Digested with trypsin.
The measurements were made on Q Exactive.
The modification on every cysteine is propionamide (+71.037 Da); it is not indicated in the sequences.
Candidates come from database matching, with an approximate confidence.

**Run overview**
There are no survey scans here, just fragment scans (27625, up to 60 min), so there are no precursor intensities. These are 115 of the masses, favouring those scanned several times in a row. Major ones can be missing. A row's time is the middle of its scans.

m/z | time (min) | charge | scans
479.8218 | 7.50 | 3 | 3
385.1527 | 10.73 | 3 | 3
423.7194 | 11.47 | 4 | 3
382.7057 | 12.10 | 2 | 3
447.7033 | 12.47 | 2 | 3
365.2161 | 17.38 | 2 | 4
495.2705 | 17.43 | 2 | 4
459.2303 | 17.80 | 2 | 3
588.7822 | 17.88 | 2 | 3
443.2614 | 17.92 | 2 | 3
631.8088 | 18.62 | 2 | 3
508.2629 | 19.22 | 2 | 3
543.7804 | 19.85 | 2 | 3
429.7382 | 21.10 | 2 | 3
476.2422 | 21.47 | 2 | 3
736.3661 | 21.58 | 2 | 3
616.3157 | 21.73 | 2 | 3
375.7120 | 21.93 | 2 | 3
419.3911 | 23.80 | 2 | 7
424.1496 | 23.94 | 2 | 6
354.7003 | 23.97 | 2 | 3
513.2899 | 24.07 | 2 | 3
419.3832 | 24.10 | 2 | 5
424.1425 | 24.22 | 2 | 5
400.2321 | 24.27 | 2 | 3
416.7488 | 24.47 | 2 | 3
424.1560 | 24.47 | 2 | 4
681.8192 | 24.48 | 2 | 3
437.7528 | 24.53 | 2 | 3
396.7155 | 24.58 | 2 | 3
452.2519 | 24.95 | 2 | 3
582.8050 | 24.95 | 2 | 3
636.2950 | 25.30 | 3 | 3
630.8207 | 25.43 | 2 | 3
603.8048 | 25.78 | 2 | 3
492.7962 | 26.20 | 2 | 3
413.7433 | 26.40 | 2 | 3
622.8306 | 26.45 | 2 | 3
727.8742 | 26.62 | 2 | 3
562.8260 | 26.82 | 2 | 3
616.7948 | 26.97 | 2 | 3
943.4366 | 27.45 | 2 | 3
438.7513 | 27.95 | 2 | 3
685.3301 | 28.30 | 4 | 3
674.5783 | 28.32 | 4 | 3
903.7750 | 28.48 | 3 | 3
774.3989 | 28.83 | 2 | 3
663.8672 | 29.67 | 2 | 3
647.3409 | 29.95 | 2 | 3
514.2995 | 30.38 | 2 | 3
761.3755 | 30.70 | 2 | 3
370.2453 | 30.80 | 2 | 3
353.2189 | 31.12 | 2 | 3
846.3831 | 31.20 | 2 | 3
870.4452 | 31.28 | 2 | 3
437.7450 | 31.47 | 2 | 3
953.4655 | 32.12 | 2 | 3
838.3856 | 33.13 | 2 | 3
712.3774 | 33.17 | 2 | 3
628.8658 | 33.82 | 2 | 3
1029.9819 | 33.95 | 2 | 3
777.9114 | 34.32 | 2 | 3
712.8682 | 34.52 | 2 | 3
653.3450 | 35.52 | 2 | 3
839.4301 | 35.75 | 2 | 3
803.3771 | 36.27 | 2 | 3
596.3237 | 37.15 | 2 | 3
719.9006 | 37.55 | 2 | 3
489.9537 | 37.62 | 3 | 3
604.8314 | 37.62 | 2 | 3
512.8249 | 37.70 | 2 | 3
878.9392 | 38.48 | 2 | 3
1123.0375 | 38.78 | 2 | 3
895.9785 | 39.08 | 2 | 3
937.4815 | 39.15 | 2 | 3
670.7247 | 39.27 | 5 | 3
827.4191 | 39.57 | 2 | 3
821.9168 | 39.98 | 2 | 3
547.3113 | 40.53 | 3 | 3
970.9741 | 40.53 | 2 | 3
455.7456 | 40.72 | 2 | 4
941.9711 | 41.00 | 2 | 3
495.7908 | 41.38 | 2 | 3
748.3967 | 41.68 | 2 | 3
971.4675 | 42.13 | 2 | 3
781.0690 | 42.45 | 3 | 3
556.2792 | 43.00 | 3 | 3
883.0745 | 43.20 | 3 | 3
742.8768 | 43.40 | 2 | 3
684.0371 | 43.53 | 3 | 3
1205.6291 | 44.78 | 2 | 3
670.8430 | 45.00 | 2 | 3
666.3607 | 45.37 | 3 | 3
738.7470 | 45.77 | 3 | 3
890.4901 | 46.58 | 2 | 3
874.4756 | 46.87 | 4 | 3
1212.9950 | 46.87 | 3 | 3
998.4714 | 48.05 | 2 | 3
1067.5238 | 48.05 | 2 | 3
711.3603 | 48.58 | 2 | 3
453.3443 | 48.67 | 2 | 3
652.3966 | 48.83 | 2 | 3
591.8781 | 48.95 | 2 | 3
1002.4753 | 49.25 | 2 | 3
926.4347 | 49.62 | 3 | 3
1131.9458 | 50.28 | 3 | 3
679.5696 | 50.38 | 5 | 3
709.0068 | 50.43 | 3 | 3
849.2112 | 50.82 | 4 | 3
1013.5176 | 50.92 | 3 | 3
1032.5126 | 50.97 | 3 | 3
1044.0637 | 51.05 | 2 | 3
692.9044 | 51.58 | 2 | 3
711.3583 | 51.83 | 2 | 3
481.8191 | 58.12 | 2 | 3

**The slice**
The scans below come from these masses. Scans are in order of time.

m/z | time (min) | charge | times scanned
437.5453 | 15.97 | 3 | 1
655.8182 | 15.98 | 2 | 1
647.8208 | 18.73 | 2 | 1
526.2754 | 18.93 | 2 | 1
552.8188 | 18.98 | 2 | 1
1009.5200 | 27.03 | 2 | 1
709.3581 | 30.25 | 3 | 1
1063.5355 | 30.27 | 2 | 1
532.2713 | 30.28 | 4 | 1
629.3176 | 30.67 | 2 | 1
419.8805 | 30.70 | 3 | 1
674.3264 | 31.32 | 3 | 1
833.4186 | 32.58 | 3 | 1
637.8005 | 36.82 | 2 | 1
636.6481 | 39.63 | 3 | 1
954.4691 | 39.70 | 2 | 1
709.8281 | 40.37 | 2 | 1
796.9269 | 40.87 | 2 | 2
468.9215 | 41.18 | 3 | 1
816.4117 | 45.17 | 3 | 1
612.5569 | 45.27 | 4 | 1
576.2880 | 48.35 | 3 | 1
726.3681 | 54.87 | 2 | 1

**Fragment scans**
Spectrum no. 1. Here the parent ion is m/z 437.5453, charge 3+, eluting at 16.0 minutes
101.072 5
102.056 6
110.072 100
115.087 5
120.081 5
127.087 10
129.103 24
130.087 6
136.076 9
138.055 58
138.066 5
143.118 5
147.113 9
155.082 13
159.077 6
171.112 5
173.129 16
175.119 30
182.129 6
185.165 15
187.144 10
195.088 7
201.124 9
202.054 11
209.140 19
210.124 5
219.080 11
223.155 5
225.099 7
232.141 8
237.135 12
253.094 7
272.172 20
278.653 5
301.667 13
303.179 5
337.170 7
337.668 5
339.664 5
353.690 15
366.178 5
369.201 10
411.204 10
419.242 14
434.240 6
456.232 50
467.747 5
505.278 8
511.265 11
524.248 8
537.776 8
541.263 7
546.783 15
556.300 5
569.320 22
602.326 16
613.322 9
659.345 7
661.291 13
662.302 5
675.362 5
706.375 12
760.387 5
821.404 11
Matches:
1. AM[+15.9949]ASIDHISHGR (prob. 90%)
Peaks accounted for:
110.07	imm. H
456.23	y4
175.12	y1
569.32	y5
173.13	internal SI-CO
546.78	y10++
353.69	y6++
155.08	b2-CH4SO
706.38	y6
511.27	y9++
821.40	y7
219.08	b2
369.20	y3
411.20	y7++
201.12	internal SI
537.78	y10-H2O++
232.14	y2
195.09	internal HG
253.09	internal DH
225.10	internal SH
541.26	b6-CH4SO
159.08	internal AS
467.75	y8++
Probably mixed in: HVESNQGHFPR [z=3] - b2 237.14, y2 272.17, b3 366.18, y3 419.24, y4 556.30, y5 613.32

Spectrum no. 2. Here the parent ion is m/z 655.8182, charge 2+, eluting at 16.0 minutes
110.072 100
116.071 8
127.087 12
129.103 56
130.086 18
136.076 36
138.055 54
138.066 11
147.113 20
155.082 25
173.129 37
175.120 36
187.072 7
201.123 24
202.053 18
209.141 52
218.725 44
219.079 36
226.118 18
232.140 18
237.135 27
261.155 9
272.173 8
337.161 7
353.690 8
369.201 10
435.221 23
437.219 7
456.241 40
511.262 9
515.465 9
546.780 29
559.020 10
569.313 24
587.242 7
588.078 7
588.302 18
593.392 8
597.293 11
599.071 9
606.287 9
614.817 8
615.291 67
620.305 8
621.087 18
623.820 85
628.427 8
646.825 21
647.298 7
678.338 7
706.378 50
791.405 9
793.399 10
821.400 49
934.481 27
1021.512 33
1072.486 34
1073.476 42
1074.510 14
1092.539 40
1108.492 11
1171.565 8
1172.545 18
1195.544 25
Same neutral mass as scan 1, in a different charge state and at about the same time. The peaks in common include scan 1's y2, y3, y5, y6, y6++, y7, y9++ and y10++.
Matches:
1. AM[+15.9949]ASIDHISHGR (prob. 99%)
Peaks accounted for:
110.07	imm. H
623.82	parent-CH4SO++
706.38	y6
821.40	y7
1092.54	y10
219.08	b2
175.12	y1
1021.51	y9
546.78	y10++
934.48	y8
155.08	b2-CH4SO
569.31	y5
588.30	y11-CH4SO++
226.12	b3-CH4SO
232.14	y2
369.20	y3
511.26	y9++
791.41	b8-CH4SO
620.31	y11++
353.69	y6++
647.30	parent-NH3++
587.24	b6-H2O

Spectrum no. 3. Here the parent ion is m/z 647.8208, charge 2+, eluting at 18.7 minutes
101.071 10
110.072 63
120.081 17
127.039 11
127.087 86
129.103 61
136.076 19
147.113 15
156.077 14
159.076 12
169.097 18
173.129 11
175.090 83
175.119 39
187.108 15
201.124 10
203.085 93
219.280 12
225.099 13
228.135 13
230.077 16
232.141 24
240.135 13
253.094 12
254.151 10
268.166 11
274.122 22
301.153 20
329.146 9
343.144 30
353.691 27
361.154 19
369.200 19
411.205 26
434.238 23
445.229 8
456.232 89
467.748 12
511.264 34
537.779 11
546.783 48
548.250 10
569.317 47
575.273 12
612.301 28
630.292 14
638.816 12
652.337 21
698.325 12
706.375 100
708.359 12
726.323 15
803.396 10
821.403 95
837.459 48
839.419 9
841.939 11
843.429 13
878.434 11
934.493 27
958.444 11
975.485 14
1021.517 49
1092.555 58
Relative to scan 1, the neutral mass is about 15.99 Da lighter. Shared peaks include that scan's y5, y6, y6++, y7, y7++, y8++, y9++ and y10++.
Matches:
1. AMASIDHISHGR (prob. 99%)
Peaks accounted for:
706.38	y6
821.40	y7
203.09	b2
456.23	y4
175.09	a2
110.07	imm. H
1092.56	y10
1021.52	y9
546.78	y10++
569.32	y5
175.12	y1
511.26	y9++
343.14	b4-H2O
612.30	y11++
934.49	y8
353.69	y6++
411.21	y7++
232.14	y2
274.12	b3
361.15	b4
369.20	y3
726.32	b7
225.10	internal SH
159.08	internal AS
698.33	a7
638.82	parent-H2O++
253.09	internal DH
467.75	y8++
173.13	internal SI-CO
537.78	y10-H2O++
201.12	internal SI
803.40	y7-H2O

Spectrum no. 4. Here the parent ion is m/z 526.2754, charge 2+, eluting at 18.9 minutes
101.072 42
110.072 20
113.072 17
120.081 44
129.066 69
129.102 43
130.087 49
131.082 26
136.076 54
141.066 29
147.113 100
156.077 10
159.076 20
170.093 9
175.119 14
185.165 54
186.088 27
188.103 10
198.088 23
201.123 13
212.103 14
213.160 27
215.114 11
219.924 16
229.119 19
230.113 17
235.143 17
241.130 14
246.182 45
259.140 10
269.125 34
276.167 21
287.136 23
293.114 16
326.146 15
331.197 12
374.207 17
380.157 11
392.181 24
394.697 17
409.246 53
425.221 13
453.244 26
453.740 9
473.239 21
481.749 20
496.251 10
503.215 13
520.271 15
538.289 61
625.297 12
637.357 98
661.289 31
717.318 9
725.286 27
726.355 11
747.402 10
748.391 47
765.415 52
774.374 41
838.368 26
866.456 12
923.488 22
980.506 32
Matches:
1. AGGTQVEYVK (prob. 99%)
Peaks accounted for:
147.11	y1
637.36	y5
129.07	b2
538.29	y4
136.08	imm. Y
409.25	y3
765.42	y6
130.09	y1-NH3
748.39	y6-NH3
246.18	y2
129.10	y1-H2O
101.07	a2
269.13	b4-H2O
980.51	y9
141.07	internal GT-H2O
186.09	b3
131.08	internal GT-CO
453.24	y8-H2O++
392.18	internal VEY
287.14	b4
923.49	y8
159.08	internal GT
481.75	y9-H2O++
229.12	internal VE
374.21	y6-H2O++
230.11	internal TQ
293.11	internal EY
212.10	internal TQ-H2O
425.22	y7-NH3++
201.12	internal VE-CO
866.46	y7
625.30	b7-H2O
747.40	y6-H2O
259.14	a4
496.25	b6-H2O

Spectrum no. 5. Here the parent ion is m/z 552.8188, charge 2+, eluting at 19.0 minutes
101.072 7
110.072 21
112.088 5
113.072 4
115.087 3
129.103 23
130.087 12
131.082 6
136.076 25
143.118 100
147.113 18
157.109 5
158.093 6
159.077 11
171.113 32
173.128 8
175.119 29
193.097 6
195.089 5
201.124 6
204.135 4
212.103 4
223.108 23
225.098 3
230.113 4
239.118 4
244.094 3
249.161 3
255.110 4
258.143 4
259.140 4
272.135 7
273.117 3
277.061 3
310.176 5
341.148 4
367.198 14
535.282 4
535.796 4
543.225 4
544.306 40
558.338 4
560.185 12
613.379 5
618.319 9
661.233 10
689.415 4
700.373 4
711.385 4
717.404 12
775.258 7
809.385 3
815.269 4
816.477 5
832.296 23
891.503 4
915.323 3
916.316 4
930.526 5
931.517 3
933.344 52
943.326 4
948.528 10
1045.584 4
Matches:
1. RGAYVAVVNR (prob. 99%)
Peaks accounted for:
544.31	parent-NH3++
175.12	y1
136.08	imm. Y
717.40	b7
948.53	y9
272.14	y2-NH3
158.09	y1-NH3
930.53	b9
157.11	y1-H2O
816.48	b8
112.09	imm. R-NH3
891.50	y8
558.34	y5
689.42	a7
700.37	b7-NH3

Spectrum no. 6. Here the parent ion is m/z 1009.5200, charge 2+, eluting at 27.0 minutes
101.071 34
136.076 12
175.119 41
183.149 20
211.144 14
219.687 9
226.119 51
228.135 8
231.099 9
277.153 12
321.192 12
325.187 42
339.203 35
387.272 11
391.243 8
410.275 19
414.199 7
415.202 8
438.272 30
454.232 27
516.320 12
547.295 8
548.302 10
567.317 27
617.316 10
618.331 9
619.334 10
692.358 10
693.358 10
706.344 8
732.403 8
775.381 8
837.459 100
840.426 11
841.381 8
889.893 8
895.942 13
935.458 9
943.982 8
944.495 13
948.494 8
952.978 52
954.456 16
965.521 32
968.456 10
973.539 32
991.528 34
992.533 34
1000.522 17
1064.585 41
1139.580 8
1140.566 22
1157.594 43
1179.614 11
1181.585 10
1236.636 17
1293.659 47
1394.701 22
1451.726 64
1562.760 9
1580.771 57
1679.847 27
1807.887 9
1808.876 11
Matches:
1. LPQVEGTGGDVQPSHELVR (prob. 99%)
Peaks accounted for:
837.46	y7
1451.73	y14
1580.77	y15
952.98	y18++
226.12	internal PQ
1293.66	y12
325.19	internal PQV
1064.59	y9
175.12	y1
339.20	b3
101.07	imm. Q
965.52	y8
438.27	b4
567.32	b5
1679.85	y16
454.23	internal PQVE
1394.70	y13
183.15	a2
410.28	a4
1000.52	parent-H2O++
1236.64	y11
954.46	b10
211.14	b2
895.94	y17-NH3++
516.32	y4
321.19	b3-H2O
387.27	y3
840.43	y16++
1179.61	y10
1808.88	y17 isotope
1181.59	b12
1562.76	y15-H2O
1807.89	y17
943.98	y18-H2O++
228.14	internal QV
948.49	y8-NH3
414.20	internal QVEG

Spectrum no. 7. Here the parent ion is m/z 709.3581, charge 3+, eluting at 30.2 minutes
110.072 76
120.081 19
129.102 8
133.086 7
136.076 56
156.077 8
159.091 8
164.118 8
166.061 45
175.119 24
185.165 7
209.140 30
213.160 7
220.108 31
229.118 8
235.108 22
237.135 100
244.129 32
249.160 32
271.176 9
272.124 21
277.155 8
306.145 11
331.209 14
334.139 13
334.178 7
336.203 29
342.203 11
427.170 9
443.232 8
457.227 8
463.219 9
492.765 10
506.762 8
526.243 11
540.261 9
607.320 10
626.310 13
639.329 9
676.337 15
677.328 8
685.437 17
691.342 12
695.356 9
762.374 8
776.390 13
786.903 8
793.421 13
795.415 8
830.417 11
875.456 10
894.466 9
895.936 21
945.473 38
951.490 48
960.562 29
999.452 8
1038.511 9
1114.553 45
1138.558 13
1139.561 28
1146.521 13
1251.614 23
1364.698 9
Matches:
1. VHVMSHALHYGTSVFEGVR (prob. 99%)
Peaks accounted for:
237.14	b2
110.07	imm. H
136.08	imm. Y
951.49	y9
1114.55	y10
945.47	y17++
209.14	a2
336.20	b3
175.12	y1
1251.61	y11
895.94	y16++
120.08	imm. F
676.34	y18+++
331.21	y3
626.31	y11++
793.42	y7
334.14	internal FEG
776.39	y7-NH3
691.34	b6
830.42	y15++
875.46	b8
607.32	y5
1364.70	y12
463.22	internal SVFE
894.47	y8
506.76	b9++
786.90	y14++
762.37	b7
334.18	internal SVF

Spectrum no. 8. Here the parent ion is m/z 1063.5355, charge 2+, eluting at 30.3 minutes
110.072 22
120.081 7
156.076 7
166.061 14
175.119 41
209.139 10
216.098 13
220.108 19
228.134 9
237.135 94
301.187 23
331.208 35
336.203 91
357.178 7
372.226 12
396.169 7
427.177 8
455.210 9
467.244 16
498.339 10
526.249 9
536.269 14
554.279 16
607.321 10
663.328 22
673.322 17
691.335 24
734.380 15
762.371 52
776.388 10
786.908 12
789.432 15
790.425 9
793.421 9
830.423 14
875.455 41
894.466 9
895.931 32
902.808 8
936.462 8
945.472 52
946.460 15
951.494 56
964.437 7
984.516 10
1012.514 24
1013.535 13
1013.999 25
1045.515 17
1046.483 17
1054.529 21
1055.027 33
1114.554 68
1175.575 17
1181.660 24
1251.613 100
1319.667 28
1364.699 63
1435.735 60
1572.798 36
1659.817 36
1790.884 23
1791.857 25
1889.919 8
Same neutral mass as scan 7, at another charge and at about the same time. Recurring here: scan 7's y9, y10, y11, y12, y14++, y15++, y16++ and y17++.
Matches:
1. VHVMSHALHYGTSVFEGVR (prob. 99%)
Peaks accounted for:
1251.61	y11
237.14	b2
336.20	b3
1114.55	y10
1364.70	y12
1435.74	y13
951.49	y9
762.37	b7
945.47	y17++
875.46	b8
175.12	y1
1572.80	y14
1659.82	y15
331.21	y3
1055.03	parent-NH3++
895.93	y16++
1014.00	y18++
691.34	b6
1012.51	b9
1790.88	y16
110.07	imm. H
1054.53	parent-H2O++
673.32	b6-H2O
1175.58	b10
554.28	b5
467.24	b4
734.38	a7
830.42	y15++
536.27	b5-H2O
786.91	y14++
984.52	a9
209.14	a2
776.39	y7-NH3
607.32	y5
793.42	y7
455.21	internal HVMS
894.47	y8
936.46	y17-H2O++
427.18	internal MSHA
1889.92	y17
120.08	imm. F

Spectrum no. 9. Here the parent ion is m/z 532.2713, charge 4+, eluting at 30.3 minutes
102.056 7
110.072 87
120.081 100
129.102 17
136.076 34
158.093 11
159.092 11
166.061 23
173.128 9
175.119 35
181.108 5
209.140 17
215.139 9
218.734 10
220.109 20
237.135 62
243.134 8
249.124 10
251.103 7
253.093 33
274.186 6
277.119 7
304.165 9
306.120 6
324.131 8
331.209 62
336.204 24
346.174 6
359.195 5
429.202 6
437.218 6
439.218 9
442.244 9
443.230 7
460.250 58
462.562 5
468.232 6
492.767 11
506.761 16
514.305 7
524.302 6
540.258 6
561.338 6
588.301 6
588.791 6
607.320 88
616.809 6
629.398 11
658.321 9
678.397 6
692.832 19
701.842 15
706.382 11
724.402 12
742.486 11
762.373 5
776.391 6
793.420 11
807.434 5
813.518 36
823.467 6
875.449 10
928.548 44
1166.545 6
The same neutral mass as scan 8, at another charge and at about the same time. Shared peaks include scan 8's b2, b3, b7, b8, y1, y3, y5 and y7.
Matches:
1. VHVMSHALHYGTSVFEGVR (prob. 99%)
Peaks accounted for:
120.08	imm. F
607.32	y5
110.07	imm. H
331.21	y3
237.14	b2
460.25	y4
175.12	y1
136.08	imm. Y
336.20	b3
209.14	a2
506.76	b9++
701.84	b13-H2O++
158.09	y1-NH3
793.42	y7
706.38	y6
249.12	internal FE-CO
875.45	b8
439.22	y8-NH3++
658.32	b12-H2O++
304.17	y5++
442.24	y4-H2O
443.23	y4-NH3
277.12	internal FE
102.06	imm. E
346.17	b6++
776.39	y7-NH3
616.81	b11++
274.19	y2
588.30	b10++
762.37	b7

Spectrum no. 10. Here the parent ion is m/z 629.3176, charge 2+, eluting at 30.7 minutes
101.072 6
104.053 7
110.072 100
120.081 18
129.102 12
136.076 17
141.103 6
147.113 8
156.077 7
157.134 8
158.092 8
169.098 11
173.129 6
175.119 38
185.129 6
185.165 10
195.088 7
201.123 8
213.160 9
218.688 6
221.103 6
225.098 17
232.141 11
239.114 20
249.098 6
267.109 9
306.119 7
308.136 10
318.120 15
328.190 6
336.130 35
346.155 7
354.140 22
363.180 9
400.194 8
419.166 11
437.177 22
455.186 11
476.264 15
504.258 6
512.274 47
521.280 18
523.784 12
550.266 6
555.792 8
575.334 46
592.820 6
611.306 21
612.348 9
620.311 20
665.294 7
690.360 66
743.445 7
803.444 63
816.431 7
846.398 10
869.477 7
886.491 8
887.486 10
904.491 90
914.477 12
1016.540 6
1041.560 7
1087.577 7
Matches:
1. ESHTIDVLMGR (prob. 99%)
Peaks accounted for:
110.07	imm. H
904.49	y8
690.36	y6
803.44	y7
512.27	y9-H2O++
575.33	y5
175.12	y1
336.13	b3-H2O
437.18	b4-H2O
354.14	b3
620.31	parent-H2O++
239.11	internal HT
521.28	y9++
225.10	internal SH
476.26	y4
455.19	b4
232.14	y2
185.17	internal VL-CO
363.18	y3
213.16	internal VL
555.79	y10-H2O++
158.09	y1-NH3
886.49	y8-H2O
104.05	imm. M
346.16	y3-NH3
665.29	b6-H2O
1041.56	y9
550.27	b5-H2O
221.10	internal HT-H2O

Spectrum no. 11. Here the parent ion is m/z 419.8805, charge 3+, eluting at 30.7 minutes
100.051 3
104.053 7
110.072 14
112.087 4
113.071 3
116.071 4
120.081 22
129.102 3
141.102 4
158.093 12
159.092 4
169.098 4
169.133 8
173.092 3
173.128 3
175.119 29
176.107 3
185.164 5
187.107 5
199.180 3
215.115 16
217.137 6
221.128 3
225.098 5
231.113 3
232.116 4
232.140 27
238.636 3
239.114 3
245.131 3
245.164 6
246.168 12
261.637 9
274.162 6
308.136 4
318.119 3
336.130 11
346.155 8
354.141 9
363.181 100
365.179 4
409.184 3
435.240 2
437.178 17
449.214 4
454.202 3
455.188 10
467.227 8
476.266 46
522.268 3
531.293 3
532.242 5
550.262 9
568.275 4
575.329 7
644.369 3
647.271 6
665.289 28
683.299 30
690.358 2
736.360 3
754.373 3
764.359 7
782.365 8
Same neutral mass as scan 10, at another charge and at about the same time. Recurring here: scan 10's b3, b4, y1, y2, y3, y4, y5 and y6.
Matches:
1. ESHTIDVLMGR (prob. 99%)
Peaks accounted for:
363.18	y3
476.27	y4
683.30	b6
175.12	y1
665.29	b6-H2O
232.14	y2
437.18	b4-H2O
215.12	y2-NH3
110.07	imm. H
158.09	y1-NH3
336.13	b3-H2O
455.19	b4
550.26	b5-H2O
354.14	b3
346.16	y3-NH3
782.37	b7
467.23	internal HTID
764.36	b7-H2O
104.05	imm. M
575.33	y5
217.14	internal LM-CO
225.10	internal SH
568.28	b5
112.09	imm. R-NH3
754.37	a7
239.11	internal HT
245.13	internal LM
238.64	y4++
690.36	y6

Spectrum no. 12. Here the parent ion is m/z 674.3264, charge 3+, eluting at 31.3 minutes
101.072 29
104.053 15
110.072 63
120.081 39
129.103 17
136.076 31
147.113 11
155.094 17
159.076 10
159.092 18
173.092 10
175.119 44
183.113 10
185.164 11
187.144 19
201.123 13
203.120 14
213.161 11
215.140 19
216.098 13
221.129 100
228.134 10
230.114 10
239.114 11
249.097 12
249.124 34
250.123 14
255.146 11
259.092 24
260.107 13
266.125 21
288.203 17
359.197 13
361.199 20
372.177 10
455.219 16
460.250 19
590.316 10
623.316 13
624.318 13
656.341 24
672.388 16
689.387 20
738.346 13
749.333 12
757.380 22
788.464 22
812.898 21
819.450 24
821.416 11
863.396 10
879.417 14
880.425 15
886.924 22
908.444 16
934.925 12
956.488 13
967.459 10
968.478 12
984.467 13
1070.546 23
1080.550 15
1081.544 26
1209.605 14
Matches:
1. TFMQSDQINHFQGNVVR (prob. 99%)
Peaks accounted for:
221.13	a2
110.07	imm. H
175.12	y1
120.08	imm. F
249.12	b2
101.07	imm. Q
819.45	y7
656.34	y11++
1070.55	y9
757.38	y13++
886.92	y15++
812.90	y14-NH3++
672.39	y6
104.05	imm. M
956.49	y8
821.42	y14++

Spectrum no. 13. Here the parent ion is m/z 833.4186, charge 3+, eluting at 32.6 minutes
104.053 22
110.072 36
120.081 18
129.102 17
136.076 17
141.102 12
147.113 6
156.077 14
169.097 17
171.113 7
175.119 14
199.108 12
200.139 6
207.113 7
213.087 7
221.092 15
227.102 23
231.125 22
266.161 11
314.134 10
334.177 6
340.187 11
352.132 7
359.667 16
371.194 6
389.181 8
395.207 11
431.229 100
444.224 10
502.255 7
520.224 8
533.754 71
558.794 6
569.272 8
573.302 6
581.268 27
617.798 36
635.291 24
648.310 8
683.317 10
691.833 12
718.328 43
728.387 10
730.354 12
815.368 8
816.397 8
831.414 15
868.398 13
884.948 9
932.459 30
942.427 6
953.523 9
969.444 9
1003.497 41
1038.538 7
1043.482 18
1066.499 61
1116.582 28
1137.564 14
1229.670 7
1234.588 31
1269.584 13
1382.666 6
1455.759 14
Matches:
1. KHFESTPDTPEIIATIHGEGYR (prob. 99%)
Peaks accounted for:
718.33	y6
1003.50	y9
110.07	imm. H
932.46	y8
1116.58	y10
581.27	y5
635.29	b11++
227.10	internal PE
120.08	imm. F
1043.48	b9
136.08	imm. Y
359.67	y6++
221.09	internal GY
831.41	y7
175.12	y1
1455.76	y13
1269.58	b11
691.83	b12++
730.35	b6
199.11	internal TP
395.21	y3
266.16	b2
340.19	internal PEI
314.13	internal TPD
683.32	b12-NH3++
728.39	y13++
884.95	y16++
502.26	y9++
1229.67	y11
213.09	internal PD
171.11	internal TP-CO
1382.67	b12
558.79	y10++
942.43	b8

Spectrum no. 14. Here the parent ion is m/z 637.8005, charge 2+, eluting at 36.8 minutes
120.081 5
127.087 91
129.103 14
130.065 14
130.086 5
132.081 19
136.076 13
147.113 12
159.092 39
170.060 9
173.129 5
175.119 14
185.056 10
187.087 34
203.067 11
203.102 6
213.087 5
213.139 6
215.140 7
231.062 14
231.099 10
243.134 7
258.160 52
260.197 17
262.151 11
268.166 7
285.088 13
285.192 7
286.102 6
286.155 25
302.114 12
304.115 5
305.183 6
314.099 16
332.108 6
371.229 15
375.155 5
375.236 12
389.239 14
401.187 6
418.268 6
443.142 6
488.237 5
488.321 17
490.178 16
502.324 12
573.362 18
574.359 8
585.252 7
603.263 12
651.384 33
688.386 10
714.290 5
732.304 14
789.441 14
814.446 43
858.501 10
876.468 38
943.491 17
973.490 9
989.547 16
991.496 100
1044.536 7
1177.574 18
Matches:
1. DDTEYYLLSR (prob. 99%)
Peaks accounted for:
814.45	y6
651.38	y5
943.49	y7
488.32	y4
314.10	b3-H2O
231.06	b2
175.12	y1
136.08	imm. Y
375.24	y3
262.15	y2
203.07	a2
1044.54	y8
443.14	b4-H2O
332.11	b3
304.12	a3

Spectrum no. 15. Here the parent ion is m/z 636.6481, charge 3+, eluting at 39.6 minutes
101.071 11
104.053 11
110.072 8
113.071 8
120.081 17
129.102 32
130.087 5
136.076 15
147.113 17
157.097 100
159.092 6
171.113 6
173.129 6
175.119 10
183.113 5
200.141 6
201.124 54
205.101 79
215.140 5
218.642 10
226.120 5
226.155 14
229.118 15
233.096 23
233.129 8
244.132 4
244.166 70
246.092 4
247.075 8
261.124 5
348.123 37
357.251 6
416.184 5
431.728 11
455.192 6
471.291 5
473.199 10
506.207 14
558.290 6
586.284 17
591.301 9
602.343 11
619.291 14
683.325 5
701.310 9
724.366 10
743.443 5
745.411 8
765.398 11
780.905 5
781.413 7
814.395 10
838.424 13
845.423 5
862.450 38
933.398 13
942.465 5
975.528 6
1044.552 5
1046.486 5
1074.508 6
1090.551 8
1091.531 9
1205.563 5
Matches:
1. TMDIGGDKDLPYMNLPK (prob. 99%)
Peaks accounted for:
205.10	a2
244.17	y2
201.12	internal DI-CO
862.45	y7
348.12	b3
129.10	y1-H2O
233.10	b2
147.11	y1
136.08	imm. Y
229.12	internal DI
619.29	internal PYMNL
506.21	internal PYMN
226.16	y2-H2O
838.42	y15++
933.40	b9
431.73	y7++
765.40	y6
104.05	imm. M
724.37	y13++
247.08	internal MD
1090.55	y9
233.13	internal PY-CO
781.41	y14++ isotope
357.25	y3
975.53	y8
171.11	internal IG
471.29	y4
130.09	y1-NH3
1046.49	b10
845.42	y7-NH3
261.12	internal PY
780.91	y14++
246.09	internal MN
244.13	internal DK

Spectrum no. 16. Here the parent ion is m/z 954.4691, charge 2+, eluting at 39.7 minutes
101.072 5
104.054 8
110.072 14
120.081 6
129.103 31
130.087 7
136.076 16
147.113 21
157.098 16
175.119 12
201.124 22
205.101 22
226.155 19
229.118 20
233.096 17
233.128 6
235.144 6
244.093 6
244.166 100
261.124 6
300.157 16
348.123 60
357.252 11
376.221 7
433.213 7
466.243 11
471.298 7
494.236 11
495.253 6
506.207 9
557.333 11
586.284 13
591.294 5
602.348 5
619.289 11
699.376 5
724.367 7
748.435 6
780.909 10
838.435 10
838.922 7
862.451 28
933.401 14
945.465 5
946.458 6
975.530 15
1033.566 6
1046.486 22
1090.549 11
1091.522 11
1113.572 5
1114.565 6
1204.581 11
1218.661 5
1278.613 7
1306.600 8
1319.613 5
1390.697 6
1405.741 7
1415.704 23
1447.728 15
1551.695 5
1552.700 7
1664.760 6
Same neutral mass as scan 15, in a different charge state and at about the same time. Recurring here: that scan's y1, y2, y3, y4, y7, y8, y13++ and y14++.
Matches:
1. TMDIGGDKDLPYMNLPK (prob. 99%)
Peaks accounted for:
244.17	y2
348.12	b3
129.10	y1-H2O
862.45	y7
205.10	a2
201.12	internal DI-CO
1046.49	b10
147.11	y1
229.12	internal DI
226.16	y2-H2O
233.10	b2
136.08	imm. Y
975.53	y8
1447.73	y13
933.40	b9
619.29	internal PYMNL
357.25	y3
780.91	y14++
506.21	internal PYMN
104.05	imm. M
1306.60	b12
130.09	y1-NH3
1278.61	a12
471.30	y4
1552.70	b14 isotope
724.37	y13++
261.12	internal PY
1390.70	y12
233.13	internal PY-CO
1664.76	b15
1551.70	b14
1218.66	y10
945.47	parent-H2O++

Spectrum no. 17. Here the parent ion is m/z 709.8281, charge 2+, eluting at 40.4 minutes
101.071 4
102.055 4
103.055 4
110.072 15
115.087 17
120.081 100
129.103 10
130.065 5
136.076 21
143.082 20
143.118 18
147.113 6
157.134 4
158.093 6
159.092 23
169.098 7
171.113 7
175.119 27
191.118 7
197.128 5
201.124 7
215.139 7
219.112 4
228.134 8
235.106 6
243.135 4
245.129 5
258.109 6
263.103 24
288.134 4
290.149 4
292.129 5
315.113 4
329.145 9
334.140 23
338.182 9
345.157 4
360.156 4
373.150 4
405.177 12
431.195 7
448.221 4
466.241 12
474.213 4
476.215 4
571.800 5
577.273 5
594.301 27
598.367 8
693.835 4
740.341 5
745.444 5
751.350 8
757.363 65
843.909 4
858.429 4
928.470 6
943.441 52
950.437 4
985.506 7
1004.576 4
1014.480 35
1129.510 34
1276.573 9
Matches:
1. AAFDAWYQQYR (prob. 99%)
Peaks accounted for:
120.08	imm. F
757.36	y5
943.44	y6
1014.48	y7
1129.51	y8
594.30	y4
175.12	y1
263.10	internal FD
334.14	internal AFD
159.09	imm. W
136.08	imm. Y
143.08	b2
115.09	a2
405.18	b4
466.24	y3
338.18	y2
1276.57	y9
191.12	internal AF-CO
235.11	internal FD-CO
158.09	y1-NH3
577.27	y4-NH3
740.34	y5-NH3
292.13	internal YQ
219.11	internal AF
476.22	b5
101.07	imm. Q
373.15	internal DAW
448.22	a5
290.15	b3

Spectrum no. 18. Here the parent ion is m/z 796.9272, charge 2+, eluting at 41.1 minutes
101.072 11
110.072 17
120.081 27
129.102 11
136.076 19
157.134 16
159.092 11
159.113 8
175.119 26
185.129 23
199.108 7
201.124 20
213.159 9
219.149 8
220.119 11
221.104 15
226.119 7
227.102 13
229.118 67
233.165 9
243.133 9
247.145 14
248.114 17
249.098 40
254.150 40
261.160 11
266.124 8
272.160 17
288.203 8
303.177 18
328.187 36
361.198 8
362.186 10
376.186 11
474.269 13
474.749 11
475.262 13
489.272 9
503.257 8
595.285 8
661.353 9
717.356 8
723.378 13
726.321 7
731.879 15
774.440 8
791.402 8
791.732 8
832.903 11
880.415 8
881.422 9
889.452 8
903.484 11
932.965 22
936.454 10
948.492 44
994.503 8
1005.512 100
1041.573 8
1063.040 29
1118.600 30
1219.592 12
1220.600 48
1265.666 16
Matches:
1. VEVFLGPQSYIQGR (prob. 99%)
Peaks accounted for:
1005.51	y9
229.12	b2
948.49	y8
328.19	b3
1118.60	y10
120.08	imm. F
175.12	y1
201.12	a2
136.08	imm. Y
1265.67	y11
723.38	y6
376.19	internal EVF
101.07	imm. Q
474.75	y8++
489.27	internal EVFL
503.26	y9++
717.36	internal PQSYIQ

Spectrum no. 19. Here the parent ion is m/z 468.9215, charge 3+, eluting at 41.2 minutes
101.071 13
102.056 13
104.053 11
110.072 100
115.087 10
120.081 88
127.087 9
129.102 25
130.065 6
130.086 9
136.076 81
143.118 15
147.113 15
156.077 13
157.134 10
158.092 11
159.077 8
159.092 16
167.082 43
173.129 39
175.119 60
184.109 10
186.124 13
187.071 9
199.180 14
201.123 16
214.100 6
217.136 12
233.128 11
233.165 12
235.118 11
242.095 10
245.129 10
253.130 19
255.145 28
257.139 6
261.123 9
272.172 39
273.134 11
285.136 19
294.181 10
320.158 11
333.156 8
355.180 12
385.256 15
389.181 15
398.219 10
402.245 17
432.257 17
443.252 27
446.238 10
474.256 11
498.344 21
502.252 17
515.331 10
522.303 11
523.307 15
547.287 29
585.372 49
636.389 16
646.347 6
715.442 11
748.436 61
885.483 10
Matches:
1. QMLFHYSLLPR (prob. 99%)
Peaks accounted for:
110.07	imm. H
120.08	imm. F
136.08	imm. Y
748.44	y6
175.12	y1
585.37	y5
272.17	y2
173.13	internal SL-CO
255.15	y2-NH3
443.25	y7++
498.34	y4
285.14	internal FH
502.25	b4-H2O
201.12	internal SL
385.26	y3
101.07	a1
355.18	b3-H2O
158.09	y1-NH3
320.16	b5-H2O++
104.05	imm. M
398.22	internal LFH
242.10	b2-H2O
257.14	internal FH-CO
Probably mixed in: FNAINEAVDAVSR [z=3] - b3 333.16, y4 432.26, b4 446.24, y5 547.29

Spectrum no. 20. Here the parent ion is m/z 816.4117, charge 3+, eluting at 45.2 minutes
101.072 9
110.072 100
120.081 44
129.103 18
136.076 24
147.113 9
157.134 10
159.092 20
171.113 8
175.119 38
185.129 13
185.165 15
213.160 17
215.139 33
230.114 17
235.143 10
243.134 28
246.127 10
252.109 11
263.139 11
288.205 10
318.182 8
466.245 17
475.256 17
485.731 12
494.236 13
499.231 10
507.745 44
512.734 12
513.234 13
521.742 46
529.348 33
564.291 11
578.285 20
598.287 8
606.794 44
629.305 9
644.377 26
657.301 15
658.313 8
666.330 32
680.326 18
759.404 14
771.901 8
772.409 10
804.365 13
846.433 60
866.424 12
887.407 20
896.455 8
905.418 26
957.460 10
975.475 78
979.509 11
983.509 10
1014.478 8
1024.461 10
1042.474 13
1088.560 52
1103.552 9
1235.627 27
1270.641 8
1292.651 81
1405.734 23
Matches:
1. IENHYFTHLGFLESDDQLLR (prob. 90%)
Peaks accounted for:
110.07	imm. H
1292.65	y11
975.48	y8
846.43	y7
1088.56	y9
521.74	b8++
606.79	b10++
120.08	imm. F
175.12	y1
529.35	y4
215.14	a2
243.13	b2
1235.63	y10
905.42	b7
644.38	y5
136.08	imm. Y
1405.73	y12
887.41	b7-H2O
578.29	b9++
680.33	b11++
466.25	a4
657.30	b5
759.40	y6
513.23	b8-NH3++
494.24	b4
804.37	b6
1042.47	b8
512.73	b8-H2O++
252.11	internal NH
1024.46	b8-H2O
772.41	y13++ isotope
288.21	y2
957.46	y8-H2O
101.07	imm. Q
629.31	a5
771.90	y13++
598.29	b10-NH3++
318.18	internal LGF
1014.48	a8
171.11	internal LG

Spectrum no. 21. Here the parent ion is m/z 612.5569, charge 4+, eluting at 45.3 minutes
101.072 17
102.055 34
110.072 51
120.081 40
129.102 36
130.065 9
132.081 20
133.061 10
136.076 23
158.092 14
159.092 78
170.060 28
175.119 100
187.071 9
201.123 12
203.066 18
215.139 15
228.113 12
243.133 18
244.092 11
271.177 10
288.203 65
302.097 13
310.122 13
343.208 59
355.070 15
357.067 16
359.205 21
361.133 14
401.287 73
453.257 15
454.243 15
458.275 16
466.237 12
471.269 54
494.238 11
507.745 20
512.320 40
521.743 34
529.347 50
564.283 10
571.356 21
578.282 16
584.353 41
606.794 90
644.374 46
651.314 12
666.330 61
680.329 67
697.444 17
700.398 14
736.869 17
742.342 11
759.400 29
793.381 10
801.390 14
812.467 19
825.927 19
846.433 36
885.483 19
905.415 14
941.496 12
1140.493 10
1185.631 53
Same neutral mass as scan 20, in a different charge state and at about the same time. Shared peaks include scan 20's b10++, b11++, y1, y2, y4, y5, y6 and y7.
Matches:
1. IENHYFTHLGFLESDDQLLR (prob. 99%)
Peaks accounted for:
175.12	y1
606.79	b10++
401.29	y3
680.33	b11++
288.20	y2
110.07	imm. H
529.35	y4
644.37	y5
512.32	y4-NH3
120.08	imm. F
846.43	y7
102.06	imm. E
521.74	b8++
759.40	y6
136.08	imm. Y
243.13	b2
203.07	internal SD
736.87	b12++
101.07	imm. Q
578.28	b9++
215.14	a2
801.39	b13++
905.42	b7
158.09	y1-NH3
494.24	b4
244.09	internal EN
271.18	y2-NH3
Probably mixed in: WCYKPFEDLIQPAR [z=3] - y3 343.21, b2 361.13, y4 471.27, y5 584.35, y7 812.47, y10 1185.63

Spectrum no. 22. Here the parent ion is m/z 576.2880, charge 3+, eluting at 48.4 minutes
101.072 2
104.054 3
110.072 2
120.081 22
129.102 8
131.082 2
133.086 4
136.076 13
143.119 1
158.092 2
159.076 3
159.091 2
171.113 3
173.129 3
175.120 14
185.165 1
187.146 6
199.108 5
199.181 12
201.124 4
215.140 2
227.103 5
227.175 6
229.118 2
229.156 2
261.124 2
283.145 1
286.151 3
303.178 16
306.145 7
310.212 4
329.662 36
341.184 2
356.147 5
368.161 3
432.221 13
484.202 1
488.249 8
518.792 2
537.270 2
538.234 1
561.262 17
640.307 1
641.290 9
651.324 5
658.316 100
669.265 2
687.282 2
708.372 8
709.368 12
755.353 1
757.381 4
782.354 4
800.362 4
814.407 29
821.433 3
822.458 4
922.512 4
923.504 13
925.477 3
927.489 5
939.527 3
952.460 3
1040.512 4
Matches:
1. TGFYMSLIGVPEEQR (prob. 99%)
Peaks accounted for:
658.32	y5
329.66	y5++
814.41	y7
120.08	imm. F
561.26	y4
303.18	y2
175.12	y1
136.08	imm. Y
432.22	y3
199.18	internal LI-CO
641.29	y5-NH3
306.15	b3
227.18	internal LI
927.49	y8
227.10	internal PE
199.11	internal PE-CO
356.15	internal PEE
782.35	b7-H2O
201.12	internal SL
757.38	y6
800.36	b7
952.46	b9-H2O
286.15	y2-NH3
173.13	internal SL-CO
368.16	internal GFY
159.08	b2
104.05	imm. M
171.11	internal IG
687.28	b6
158.09	y1-NH3
131.08	a2
101.07	imm. Q
669.27	b6-H2O
640.31	y5-H2O
143.12	internal IG-CO
484.20	internal PEEQ

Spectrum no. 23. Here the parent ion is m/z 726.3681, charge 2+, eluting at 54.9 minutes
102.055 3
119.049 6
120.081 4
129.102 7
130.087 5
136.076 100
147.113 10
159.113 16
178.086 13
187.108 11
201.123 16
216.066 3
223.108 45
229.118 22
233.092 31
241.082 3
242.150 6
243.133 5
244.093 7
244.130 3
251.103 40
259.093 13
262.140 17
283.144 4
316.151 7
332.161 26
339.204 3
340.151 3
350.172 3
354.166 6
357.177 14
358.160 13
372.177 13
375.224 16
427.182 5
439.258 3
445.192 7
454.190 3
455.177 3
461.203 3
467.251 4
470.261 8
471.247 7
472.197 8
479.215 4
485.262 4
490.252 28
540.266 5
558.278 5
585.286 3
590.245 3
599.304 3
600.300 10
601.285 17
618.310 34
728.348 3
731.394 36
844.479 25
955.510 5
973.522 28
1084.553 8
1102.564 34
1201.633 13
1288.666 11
Matches:
1. YSVEELIQDLDK (prob. 99%)
Peaks accounted for:
136.08	imm. Y
223.11	a2
251.10	b2
731.39	y6
618.31	y5
1102.56	y9
233.09	b2-H2O
490.25	y4
973.52	y8
332.16	b3-H2O
844.48	y7
229.12	internal VE
601.29	y5-NH3
262.14	y2
159.11	internal SV-CO
375.22	y3
201.12	internal VE-CO
357.18	internal IQD
1201.63	y10
259.09	internal EE
372.18	internal EEL
358.16	internal VEE
1288.67	y11
187.11	internal SV
147.11	y1
600.30	y5-H2O
1084.55	y9-H2O
470.26	internal LIQD
129.10	y1-H2O
244.09	internal QD
471.25	internal VEEL
445.19	internal SVEE
316.15	internal SVE
242.15	internal IQ
354.17	internal EEL-H2O
955.51	y8-H2O
243.13	internal EL
130.09	y1-NH3
479.22	b4
485.26	internal EELI
350.17	b3
102.06	imm. E
461.20	b4-H2O
340.15	internal VEE-H2O
241.08	internal EE-H2O
590.25	b5-H2O
244.13	y2-H2O

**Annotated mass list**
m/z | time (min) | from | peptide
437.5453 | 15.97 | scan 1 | AM[+15.9949]ASIDHISHGR
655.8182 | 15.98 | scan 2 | AM[+15.9949]ASIDHISHGR
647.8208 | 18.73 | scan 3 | AMASIDHISHGR
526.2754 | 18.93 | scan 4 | AGGTQVEYVK
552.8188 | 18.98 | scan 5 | RGAYVAVVNR
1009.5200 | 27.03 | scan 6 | LPQVEGTGGDVQPSHELVR
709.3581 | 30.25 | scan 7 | VHVMSHALHYGTSVFEGVR
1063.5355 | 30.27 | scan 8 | VHVMSHALHYGTSVFEGVR
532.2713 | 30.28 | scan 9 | VHVMSHALHYGTSVFEGVR
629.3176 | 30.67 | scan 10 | ESHTIDVLMGR
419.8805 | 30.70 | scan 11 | ESHTIDVLMGR
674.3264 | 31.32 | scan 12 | TFMQSDQINHFQGNVVR
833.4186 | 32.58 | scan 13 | KHFESTPDTPEIIATIHGEGYR
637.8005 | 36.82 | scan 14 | DDTEYYLLSR
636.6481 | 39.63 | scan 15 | TMDIGGDKDLPYMNLPK
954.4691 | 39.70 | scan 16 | TMDIGGDKDLPYMNLPK
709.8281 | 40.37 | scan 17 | AAFDAWYQQYR
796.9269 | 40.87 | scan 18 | VEVFLGPQSYIQGR
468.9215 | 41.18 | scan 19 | QMLFHYSLLPR
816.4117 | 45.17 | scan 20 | IENHYFTHLGFLESDDQLLR
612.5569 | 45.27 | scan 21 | IENHYFTHLGFLESDDQLLR
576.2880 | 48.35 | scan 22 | TGFYMSLIGVPEEQR
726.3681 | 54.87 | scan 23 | YSVEELIQDLDK